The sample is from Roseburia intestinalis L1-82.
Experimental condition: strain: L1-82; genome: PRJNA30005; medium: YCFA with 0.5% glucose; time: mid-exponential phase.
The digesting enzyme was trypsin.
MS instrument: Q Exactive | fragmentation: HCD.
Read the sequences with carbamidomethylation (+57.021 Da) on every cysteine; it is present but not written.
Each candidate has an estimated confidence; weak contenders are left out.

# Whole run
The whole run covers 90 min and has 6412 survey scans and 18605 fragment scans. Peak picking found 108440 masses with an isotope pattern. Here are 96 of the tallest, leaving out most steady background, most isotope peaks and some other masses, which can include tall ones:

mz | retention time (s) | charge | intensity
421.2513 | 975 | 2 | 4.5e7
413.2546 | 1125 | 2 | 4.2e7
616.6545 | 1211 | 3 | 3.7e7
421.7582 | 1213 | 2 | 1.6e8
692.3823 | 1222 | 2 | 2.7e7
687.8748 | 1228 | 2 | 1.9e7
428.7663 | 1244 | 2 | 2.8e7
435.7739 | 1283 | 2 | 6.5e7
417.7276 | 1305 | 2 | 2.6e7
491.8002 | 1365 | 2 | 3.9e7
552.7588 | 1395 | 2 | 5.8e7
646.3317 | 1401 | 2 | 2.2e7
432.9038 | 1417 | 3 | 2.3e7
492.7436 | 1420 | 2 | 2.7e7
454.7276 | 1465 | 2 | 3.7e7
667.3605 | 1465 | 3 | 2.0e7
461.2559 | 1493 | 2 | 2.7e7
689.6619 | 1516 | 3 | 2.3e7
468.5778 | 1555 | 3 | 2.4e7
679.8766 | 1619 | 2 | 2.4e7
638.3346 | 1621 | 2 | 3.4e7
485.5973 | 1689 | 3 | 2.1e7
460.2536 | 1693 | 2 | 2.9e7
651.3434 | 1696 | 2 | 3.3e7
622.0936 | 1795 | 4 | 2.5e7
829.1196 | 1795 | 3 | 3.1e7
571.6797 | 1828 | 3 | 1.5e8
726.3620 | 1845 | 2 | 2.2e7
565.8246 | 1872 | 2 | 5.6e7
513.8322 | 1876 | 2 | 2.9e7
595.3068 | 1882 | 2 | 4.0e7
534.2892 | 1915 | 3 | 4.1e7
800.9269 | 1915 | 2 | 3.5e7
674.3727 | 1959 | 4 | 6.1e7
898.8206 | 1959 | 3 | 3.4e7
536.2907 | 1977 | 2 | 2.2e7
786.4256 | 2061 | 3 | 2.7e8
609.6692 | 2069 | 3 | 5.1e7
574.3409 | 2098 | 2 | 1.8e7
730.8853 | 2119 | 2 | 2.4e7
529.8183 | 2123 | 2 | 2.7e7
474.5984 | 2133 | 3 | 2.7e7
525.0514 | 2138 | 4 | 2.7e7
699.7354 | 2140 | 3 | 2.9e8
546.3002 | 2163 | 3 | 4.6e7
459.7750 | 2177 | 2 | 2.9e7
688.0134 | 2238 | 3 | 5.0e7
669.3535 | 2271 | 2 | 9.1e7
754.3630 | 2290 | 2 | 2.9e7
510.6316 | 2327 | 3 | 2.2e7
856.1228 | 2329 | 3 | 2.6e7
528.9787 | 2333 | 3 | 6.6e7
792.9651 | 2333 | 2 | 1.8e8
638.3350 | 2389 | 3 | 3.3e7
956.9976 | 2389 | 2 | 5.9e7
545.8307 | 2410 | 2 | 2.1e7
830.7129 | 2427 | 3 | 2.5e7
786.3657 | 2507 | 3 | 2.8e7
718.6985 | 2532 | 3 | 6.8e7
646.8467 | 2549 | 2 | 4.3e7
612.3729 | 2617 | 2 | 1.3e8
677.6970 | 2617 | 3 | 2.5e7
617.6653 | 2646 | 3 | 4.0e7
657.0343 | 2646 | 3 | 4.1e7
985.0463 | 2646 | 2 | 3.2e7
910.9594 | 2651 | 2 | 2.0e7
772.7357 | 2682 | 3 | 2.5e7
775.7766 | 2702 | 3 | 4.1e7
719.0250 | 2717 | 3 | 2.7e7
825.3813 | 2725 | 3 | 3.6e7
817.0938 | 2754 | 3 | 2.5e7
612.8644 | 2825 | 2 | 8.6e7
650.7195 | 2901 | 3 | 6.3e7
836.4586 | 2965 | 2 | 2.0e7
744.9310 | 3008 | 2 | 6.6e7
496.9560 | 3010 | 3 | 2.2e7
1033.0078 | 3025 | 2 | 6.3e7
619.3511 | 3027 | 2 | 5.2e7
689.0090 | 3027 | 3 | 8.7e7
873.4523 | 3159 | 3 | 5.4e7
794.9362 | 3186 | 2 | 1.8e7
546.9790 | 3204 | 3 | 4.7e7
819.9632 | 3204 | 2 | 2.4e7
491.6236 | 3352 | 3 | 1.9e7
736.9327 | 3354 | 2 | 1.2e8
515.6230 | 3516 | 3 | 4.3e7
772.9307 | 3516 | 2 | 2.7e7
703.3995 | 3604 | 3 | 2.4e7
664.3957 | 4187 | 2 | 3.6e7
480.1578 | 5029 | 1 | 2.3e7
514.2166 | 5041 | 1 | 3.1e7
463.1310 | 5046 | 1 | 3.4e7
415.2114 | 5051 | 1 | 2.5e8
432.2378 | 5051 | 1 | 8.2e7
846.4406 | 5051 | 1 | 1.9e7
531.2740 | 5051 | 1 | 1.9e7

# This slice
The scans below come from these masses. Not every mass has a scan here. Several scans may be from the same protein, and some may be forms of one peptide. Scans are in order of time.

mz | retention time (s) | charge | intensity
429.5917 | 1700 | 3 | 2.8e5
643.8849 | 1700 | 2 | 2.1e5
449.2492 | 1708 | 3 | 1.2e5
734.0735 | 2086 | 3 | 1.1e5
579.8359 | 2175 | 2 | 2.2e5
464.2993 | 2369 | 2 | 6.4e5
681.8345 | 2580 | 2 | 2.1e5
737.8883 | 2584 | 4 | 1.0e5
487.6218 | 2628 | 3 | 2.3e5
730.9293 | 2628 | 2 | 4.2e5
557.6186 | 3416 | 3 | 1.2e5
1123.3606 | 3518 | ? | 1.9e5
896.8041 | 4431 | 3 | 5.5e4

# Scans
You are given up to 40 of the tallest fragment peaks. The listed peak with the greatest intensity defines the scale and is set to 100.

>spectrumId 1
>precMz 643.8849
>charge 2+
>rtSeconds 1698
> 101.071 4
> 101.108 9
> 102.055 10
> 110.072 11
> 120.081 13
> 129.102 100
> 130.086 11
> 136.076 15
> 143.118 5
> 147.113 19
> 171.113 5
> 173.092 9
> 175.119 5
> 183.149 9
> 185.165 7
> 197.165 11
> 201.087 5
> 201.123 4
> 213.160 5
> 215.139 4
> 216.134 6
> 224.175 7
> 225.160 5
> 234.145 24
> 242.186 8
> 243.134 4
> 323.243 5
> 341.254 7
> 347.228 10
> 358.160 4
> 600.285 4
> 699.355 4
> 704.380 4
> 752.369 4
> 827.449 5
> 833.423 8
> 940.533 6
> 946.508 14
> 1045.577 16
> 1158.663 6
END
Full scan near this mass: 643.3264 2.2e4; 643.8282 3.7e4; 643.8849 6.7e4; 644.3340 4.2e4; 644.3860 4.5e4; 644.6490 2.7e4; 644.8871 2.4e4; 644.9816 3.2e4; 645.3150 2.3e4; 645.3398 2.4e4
Leading candidate: KLVLEDEILSK
Certainty: 0.99
Lower-ranked matches: none
Peak annotations: {"147.113": "y1", "234.145": "y2", "347.228": "y3", "704.380": "y6", "833.423": "y7", "946.508": "y8", "1045.577": "y9", "1158.663": "y10", "242.186": "b2", "341.254": "b3", "827.449": "b7", "940.533": "b8", "129.102": "y1-H2O", "130.086": "y1-NH3", "216.134": "y2-H2O", "224.175": "b2-H2O", "225.160": "b2-NH3", "323.243": "b3-H2O", "101.108": "a1", "185.165": "LV-CO internal", "201.123": "LS internal", "213.160": "LV internal", "215.139": "LE-CO internal", "243.134": "LE internal", "358.160": "LED internal", "102.055": "imm E"}

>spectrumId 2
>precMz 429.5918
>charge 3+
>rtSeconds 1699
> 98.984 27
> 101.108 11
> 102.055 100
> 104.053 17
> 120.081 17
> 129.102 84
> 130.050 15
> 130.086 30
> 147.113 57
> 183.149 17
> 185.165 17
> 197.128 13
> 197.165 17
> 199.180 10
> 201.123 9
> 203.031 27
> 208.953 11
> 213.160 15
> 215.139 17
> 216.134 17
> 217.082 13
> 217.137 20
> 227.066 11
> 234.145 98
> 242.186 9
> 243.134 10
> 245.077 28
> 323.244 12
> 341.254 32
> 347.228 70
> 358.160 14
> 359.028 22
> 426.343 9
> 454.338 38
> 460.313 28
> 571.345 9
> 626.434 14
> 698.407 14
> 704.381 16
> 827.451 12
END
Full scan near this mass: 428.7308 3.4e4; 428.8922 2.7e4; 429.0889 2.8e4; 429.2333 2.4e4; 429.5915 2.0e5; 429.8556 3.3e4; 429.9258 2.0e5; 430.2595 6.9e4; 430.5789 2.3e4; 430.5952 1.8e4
Same neutral mass as scan 1, at another charge and at about the same time. Recurring here: that scan's b2, b3, b7, y1, y2, y3 and y6.
Leading candidate: KLVLEDEILSK
Certainty: 0.99
Lower-ranked matches: none
Peak annotations: {"147.113": "y1", "234.145": "y2", "347.228": "y3", "460.313": "y4", "704.381": "y6", "242.186": "b2", "341.254": "b3", "454.338": "b4", "698.407": "b6", "827.451": "b7", "129.102": "y1-H2O", "130.086": "y1-NH3", "216.134": "y2-H2O", "571.345": "y5-H2O", "323.244": "b3-H2O", "101.108": "a1", "426.343": "a4", "185.165": "LV-CO internal", "201.123": "LS internal", "213.160": "LV internal", "215.139": "LE-CO internal", "217.082": "ED-CO internal", "227.066": "ED-H2O internal", "243.134": "LE internal", "245.077": "ED internal", "358.160": "LED internal", "102.055": "imm E"}

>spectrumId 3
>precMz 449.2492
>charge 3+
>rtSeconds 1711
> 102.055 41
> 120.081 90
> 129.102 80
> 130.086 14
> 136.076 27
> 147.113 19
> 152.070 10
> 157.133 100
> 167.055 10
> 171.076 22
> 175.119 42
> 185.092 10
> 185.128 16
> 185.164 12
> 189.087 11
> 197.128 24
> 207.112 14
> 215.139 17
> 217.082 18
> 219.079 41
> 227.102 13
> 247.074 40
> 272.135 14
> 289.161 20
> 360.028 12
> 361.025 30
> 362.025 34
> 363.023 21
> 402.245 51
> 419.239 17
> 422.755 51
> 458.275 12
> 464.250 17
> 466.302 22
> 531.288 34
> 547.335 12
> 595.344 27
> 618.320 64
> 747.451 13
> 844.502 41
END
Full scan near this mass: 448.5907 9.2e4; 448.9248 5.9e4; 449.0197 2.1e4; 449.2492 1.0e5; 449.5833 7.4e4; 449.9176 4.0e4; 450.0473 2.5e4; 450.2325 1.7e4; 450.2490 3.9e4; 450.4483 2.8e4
Leading candidate: AIDMAPSIKPFR
Certainty: 0.99
Lower-ranked matches: none
Peak annotations: {"175.119": "y1", "419.239": "y3", "547.335": "y4", "747.451": "y6", "844.502": "y7", "422.755": "y7^2+", "458.275": "y8^2+", "185.128": "b2", "464.250": "b9^2+", "157.133": "a2", "120.081": "imm F"}

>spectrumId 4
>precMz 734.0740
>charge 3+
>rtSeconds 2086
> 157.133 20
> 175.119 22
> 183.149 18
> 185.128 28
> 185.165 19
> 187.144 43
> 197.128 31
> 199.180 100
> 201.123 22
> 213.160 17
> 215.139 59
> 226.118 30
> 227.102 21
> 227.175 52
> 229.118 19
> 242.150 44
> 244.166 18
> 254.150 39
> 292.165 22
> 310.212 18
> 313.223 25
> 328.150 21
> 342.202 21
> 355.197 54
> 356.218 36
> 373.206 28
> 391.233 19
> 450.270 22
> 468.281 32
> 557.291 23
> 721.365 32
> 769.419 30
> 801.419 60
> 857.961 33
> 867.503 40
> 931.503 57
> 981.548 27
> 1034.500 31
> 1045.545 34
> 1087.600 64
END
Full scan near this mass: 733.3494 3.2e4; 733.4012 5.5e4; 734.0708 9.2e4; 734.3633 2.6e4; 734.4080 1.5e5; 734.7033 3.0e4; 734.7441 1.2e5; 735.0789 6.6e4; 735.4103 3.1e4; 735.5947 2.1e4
Leading candidate: GTITILPETTKNPITLM[+15.9949]GQR
Certainty: 0.90
Lower-ranked matches: none
Peak annotations: {"175.119": "y1", "721.365": "y6", "931.503": "y8", "1045.545": "y9", "801.419": "y14^2+", "857.961": "y15^2+", "373.206": "b4", "867.503": "y8-CH4SO", "981.548": "y9-CH4SO", "769.419": "y14-CH4SO^2+", "254.150": "b3-H2O", "355.197": "b4-H2O", "468.281": "b5-H2O", "244.166": "a3", "328.150": "PET internal", "557.291": "PETTK internal"}

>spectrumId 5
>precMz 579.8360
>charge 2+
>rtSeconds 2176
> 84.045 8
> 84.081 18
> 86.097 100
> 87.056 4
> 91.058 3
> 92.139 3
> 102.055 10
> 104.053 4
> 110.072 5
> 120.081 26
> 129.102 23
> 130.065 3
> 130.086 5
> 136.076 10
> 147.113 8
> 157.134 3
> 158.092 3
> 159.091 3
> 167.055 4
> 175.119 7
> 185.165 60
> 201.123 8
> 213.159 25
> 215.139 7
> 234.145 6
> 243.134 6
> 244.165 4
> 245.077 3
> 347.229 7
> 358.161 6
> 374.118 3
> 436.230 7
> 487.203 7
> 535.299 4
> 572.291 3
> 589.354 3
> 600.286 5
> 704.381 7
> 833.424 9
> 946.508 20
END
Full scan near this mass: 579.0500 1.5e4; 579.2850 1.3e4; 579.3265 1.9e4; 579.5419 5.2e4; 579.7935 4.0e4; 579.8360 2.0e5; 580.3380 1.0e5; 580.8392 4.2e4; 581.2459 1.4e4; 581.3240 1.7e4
Against scan 2, the neutral mass is about 128.10 Da lighter. Recurring here: that scan's y1, y2, y3 and y6. Moved by the same mass: scan 2's b3 to 213.159 (b2 here).
Leading candidate: LVLEDEILSK
Certainty: 0.99
Lower-ranked matches: none
Peak annotations: {"147.113": "y1", "234.145": "y2", "347.229": "y3", "589.354": "y5", "704.381": "y6", "833.424": "y7", "946.508": "y8", "213.159": "b2", "129.102": "y1-H2O", "130.086": "y1-NH3", "185.165": "a2", "201.123": "LS internal", "215.139": "LE-CO internal", "243.134": "LE internal", "245.077": "ED internal", "358.161": "LED internal", "374.118": "EDE internal", "487.203": "LEDE internal", "84.045": "imm E-H2O", "84.081": "imm K-NH3", "86.097": "imm L/I", "102.055": "imm E"}

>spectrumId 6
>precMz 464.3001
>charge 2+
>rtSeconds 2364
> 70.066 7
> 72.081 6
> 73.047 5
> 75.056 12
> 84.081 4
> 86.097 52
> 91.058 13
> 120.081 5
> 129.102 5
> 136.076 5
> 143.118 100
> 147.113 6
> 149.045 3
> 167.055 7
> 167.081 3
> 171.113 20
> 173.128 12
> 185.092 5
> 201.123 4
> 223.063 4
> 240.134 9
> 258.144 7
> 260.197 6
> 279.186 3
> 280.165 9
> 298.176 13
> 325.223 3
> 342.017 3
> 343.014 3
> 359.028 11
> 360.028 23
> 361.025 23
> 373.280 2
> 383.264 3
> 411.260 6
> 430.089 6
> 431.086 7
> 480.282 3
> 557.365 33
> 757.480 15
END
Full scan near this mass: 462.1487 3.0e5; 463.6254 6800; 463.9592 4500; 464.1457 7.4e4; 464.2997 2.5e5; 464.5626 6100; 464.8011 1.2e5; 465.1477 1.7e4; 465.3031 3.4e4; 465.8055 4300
Leading candidate: GISIPSILK
Certainty: 0.99
Lower-ranked matches: none
Peak annotations: {"147.113": "y1", "260.197": "y2", "373.280": "y3", "557.365": "y5", "279.186": "y5^2+", "757.480": "y7", "171.113": "b2", "258.144": "b3", "129.102": "y1-H2O", "240.134": "b3-H2O", "143.118": "a2", "167.081": "PS-H2O internal", "173.128": "IS-CO internal", "185.092": "PS internal", "201.123": "IS internal", "280.165": "SIP-H2O internal", "298.176": "SIP internal", "411.260": "ISIP internal", "70.066": "imm P", "84.081": "imm K-NH3", "86.097": "imm L/I"}

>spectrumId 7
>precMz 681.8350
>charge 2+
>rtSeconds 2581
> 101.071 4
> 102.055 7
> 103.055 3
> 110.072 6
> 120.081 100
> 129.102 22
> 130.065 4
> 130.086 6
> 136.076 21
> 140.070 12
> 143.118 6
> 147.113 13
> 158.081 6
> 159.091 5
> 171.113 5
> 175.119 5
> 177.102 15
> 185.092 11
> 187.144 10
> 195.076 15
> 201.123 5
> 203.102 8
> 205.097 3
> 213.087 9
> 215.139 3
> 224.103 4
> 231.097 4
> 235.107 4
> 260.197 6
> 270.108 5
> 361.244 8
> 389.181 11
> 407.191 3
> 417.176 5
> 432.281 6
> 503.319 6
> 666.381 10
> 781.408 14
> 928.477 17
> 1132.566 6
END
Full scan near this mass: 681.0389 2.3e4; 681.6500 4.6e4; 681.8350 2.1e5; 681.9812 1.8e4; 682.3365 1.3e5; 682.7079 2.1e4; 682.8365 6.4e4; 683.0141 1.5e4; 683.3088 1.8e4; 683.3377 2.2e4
Leading candidate: ETGFFDYAATLK
Certainty: 0.99
Lower-ranked matches: none
Peak annotations: {"147.113": "y1", "260.197": "y2", "361.244": "y3", "432.281": "y4", "503.319": "y5", "666.381": "y6", "781.408": "y7", "928.477": "y8", "1132.566": "y10", "231.097": "b2", "129.102": "y1-H2O", "130.086": "y1-NH3", "213.087": "b2-H2O", "270.108": "b3-H2O", "417.176": "b4-H2O", "102.055": "a1", "203.102": "a2", "177.102": "GF-CO internal", "187.144": "TL-CO internal", "205.097": "GF internal", "215.139": "TL internal", "235.107": "YA internal", "407.191": "YAAT internal", "120.081": "imm F", "136.076": "imm Y"}

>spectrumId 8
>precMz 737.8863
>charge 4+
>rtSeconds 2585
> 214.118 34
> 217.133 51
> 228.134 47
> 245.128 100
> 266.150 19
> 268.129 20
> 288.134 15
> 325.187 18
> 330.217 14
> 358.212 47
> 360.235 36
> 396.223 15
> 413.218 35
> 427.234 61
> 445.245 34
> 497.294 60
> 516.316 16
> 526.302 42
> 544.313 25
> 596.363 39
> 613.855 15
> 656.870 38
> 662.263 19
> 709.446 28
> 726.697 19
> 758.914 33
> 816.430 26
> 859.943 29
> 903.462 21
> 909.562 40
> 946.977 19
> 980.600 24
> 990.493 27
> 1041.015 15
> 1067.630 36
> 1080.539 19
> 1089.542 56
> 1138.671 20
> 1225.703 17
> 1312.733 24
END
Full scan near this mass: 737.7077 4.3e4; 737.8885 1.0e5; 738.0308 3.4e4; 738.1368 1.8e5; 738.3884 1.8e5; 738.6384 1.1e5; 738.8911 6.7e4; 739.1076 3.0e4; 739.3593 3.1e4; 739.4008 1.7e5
Leading candidate: NLPFISVPTSSSSDGFSSASASLLVHGKR
Certainty: 0.99
Lower-ranked matches: none
Peak annotations: {"360.235": "y3", "497.294": "y4", "596.363": "y5", "709.446": "y6", "909.562": "y8", "980.600": "y9", "1067.630": "y10", "1138.671": "y11", "1225.703": "y12", "1312.733": "y13", "656.870": "y13^2+", "758.914": "y15^2+", "816.430": "y16^2+", "859.943": "y17^2+", "903.462": "y18^2+", "946.977": "y19^2+", "990.493": "y20^2+", "1041.015": "y21^2+", "1089.542": "y22^2+", "726.697": "y22^3+", "228.134": "b2", "325.187": "b3", "1080.539": "y22-H2O^2+", "217.133": "PF-CO internal", "245.128": "PF internal", "358.212": "LPF internal", "445.245": "PFIS internal", "544.313": "PFISV internal"}

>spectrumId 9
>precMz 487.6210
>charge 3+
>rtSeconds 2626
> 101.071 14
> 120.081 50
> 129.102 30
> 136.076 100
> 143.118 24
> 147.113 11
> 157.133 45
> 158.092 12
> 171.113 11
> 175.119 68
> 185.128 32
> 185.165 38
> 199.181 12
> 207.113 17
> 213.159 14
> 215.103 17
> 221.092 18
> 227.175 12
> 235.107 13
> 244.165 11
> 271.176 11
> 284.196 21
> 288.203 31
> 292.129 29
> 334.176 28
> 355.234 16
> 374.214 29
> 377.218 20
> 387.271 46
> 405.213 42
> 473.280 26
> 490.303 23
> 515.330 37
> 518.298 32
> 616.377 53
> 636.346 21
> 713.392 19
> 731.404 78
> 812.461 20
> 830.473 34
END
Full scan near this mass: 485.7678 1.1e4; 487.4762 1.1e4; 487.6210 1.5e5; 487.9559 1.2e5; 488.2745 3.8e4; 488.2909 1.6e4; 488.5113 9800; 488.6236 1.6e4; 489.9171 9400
Leading candidate: LAYGIIVDTQVIR
Certainty: 0.99
Lower-ranked matches: none
Peak annotations: {"175.119": "y1", "288.203": "y2", "387.271": "y3", "515.330": "y4", "616.377": "y5", "731.404": "y6", "830.473": "y7", "185.128": "b2", "405.213": "b4", "518.298": "b5", "158.092": "y1-NH3", "271.176": "y2-NH3", "713.392": "y6-H2O", "812.461": "y7-H2O", "157.133": "a2", "377.218": "a4", "490.303": "a5", "143.118": "GI-CO internal", "171.113": "GI internal", "185.165": "IV-CO internal", "199.181": "II-CO internal", "207.113": "AY-CO internal", "213.159": "IV internal", "215.103": "VD internal", "221.092": "YG internal", "227.175": "II internal", "235.107": "AY internal", "284.196": "GII internal", "292.129": "AYG internal", "334.176": "YGI internal", "101.071": "imm Q", "136.076": "imm Y"}

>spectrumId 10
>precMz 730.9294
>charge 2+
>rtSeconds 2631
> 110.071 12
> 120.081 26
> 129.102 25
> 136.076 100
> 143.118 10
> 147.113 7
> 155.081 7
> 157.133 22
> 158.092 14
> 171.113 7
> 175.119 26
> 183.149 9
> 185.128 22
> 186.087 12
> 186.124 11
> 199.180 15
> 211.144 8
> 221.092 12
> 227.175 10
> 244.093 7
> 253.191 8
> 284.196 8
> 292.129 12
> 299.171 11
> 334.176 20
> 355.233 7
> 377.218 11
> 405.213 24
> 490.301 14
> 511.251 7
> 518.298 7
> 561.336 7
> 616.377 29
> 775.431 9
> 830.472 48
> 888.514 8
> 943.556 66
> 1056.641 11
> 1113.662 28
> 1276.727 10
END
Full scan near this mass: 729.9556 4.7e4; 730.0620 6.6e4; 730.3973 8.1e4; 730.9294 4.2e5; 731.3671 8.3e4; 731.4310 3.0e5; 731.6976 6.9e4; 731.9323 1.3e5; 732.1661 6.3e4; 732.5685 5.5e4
The same neutral mass as scan 9, in a different charge state and at about the same time. The peaks in common include that scan's b2, b4, b5, y1, y5 and y7.
Leading candidate: LAYGIIVDTQVIR
Certainty: 0.99
Lower-ranked matches: none
Peak annotations: {"175.119": "y1", "616.377": "y5", "830.472": "y7", "943.556": "y8", "1056.641": "y9", "1113.662": "y10", "1276.727": "y11", "185.128": "b2", "405.213": "b4", "518.298": "b5", "158.092": "y1-NH3", "157.133": "a2", "377.218": "a4", "490.301": "a5", "143.118": "GI-CO internal", "171.113": "GI internal", "199.180": "II-CO internal", "221.092": "YG internal", "227.175": "II internal", "284.196": "GII internal", "292.129": "AYG internal", "334.176": "YGI internal", "136.076": "imm Y"}

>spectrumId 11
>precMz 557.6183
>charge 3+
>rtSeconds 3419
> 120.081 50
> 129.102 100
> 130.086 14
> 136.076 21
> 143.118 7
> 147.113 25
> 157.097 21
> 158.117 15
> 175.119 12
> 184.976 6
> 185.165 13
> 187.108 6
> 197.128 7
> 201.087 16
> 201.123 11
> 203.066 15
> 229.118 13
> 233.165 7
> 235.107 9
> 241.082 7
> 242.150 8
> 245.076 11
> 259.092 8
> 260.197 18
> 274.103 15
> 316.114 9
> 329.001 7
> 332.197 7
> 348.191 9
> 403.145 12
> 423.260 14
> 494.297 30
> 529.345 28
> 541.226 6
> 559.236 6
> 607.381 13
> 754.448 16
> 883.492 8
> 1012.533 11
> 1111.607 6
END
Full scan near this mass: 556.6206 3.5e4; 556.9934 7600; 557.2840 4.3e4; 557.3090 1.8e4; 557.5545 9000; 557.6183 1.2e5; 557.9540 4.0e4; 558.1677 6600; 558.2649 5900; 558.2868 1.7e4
Leading candidate: GVSDAEVEEFIAYIK picked at isotope +1
Certainty: 0.99
Lower-ranked matches: none
Peak annotations: {"147.113": "y1", "260.197": "y2", "423.260": "y3", "494.297": "y4", "607.381": "y5", "754.448": "y6", "883.492": "y7", "1012.533": "y8", "1111.607": "y9", "157.097": "b2", "559.236": "b6", "130.086": "y1-NH3", "541.226": "b6-H2O", "129.102": "a2", "187.108": "VS internal", "201.087": "AE internal", "201.123": "EV-CO internal", "203.066": "SD internal", "229.118": "EV internal", "235.107": "AY internal", "241.082": "EE-H2O internal", "259.092": "EE internal", "274.103": "SDA internal", "316.114": "DAE internal", "332.197": "FIA internal", "348.191": "IAY internal", "403.145": "SDAE internal", "120.081": "imm F", "136.076": "imm Y"}

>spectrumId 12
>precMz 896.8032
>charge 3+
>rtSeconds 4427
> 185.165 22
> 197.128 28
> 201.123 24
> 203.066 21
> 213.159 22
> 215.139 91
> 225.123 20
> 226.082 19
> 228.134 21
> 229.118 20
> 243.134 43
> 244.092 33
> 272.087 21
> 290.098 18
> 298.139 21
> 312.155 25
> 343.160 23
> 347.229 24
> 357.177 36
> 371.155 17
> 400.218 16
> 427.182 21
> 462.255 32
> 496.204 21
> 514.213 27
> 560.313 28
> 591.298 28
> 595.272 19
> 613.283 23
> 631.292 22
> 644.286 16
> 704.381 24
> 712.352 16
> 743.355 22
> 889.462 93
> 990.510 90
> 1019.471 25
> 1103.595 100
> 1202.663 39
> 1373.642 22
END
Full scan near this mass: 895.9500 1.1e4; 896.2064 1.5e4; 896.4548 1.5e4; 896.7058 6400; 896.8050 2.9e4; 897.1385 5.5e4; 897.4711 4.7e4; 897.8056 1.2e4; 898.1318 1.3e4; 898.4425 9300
Leading candidate: EISDSVVDTALNELVLTGQLEDSLK
Certainty: 0.90
Lower-ranked matches: none
Peak annotations: {"347.229": "y3", "462.255": "y4", "591.298": "y5", "704.381": "y6", "889.462": "y8", "990.510": "y9", "1103.595": "y10", "1202.663": "y11", "243.134": "b2", "631.292": "b6", "1373.642": "b13", "225.123": "b2-H2O", "312.155": "b3-H2O", "427.182": "b4-H2O", "514.213": "b5-H2O", "613.283": "b6-H2O", "712.352": "b7-H2O", "215.139": "a2", "185.165": "LV-CO internal", "201.123": "IS internal", "203.066": "SD internal", "213.159": "LV internal", "226.082": "NE-H2O internal", "228.134": "LN internal", "244.092": "NE internal", "272.087": "SDS-H2O internal", "290.098": "SDS internal", "357.177": "LNE internal", "400.218": "TALN internal"}

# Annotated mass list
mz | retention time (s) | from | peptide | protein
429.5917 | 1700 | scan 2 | KLVLEDEILSK | egsA
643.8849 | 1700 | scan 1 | KLVLEDEILSK | egsA
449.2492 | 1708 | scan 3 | AIDMAPSIKPFR | egsA
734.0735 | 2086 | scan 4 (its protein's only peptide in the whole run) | GTITILPETTKNPITLM[+15.9949]GQR | thyX (rests on one peptide)
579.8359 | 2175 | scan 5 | LVLEDEILSK | egsA
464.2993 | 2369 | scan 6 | GISIPSILK | egsA
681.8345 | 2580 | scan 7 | ETGFFDYAATLK | egsA
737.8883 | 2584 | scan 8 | NLPFISVPTSSSSDGFSSASASLLVHGKR | egsA
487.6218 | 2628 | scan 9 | LAYGIIVDTQVIR | egsA
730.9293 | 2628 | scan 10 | LAYGIIVDTQVIR | egsA
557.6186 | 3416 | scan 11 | GVSDAEVEEFIAYIK picked at isotope +1 | DUF1002 domain-containing protein (C7G6H8)
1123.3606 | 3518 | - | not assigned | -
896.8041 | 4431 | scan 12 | EISDSVVDTALNELVLTGQLEDSLK | DUF1002 domain-containing protein (C7G6H8)

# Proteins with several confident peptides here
- Scans 1, 2, 3, 5, 6, 7, 8, 9 and 10: 7 peptides of 3-dehydroquinate synthase (egsA, C7G604). These scans cover residues 6-14, 110-138, 145-157, 293-304, 313-324 and 339-349 of its 352 residues.
- Scans 11 and 12: 2 peptides of DUF1002 domain-containing protein (RIL182_01082, C7G6H8). These scans cover residues 259-298 of its 398 residues.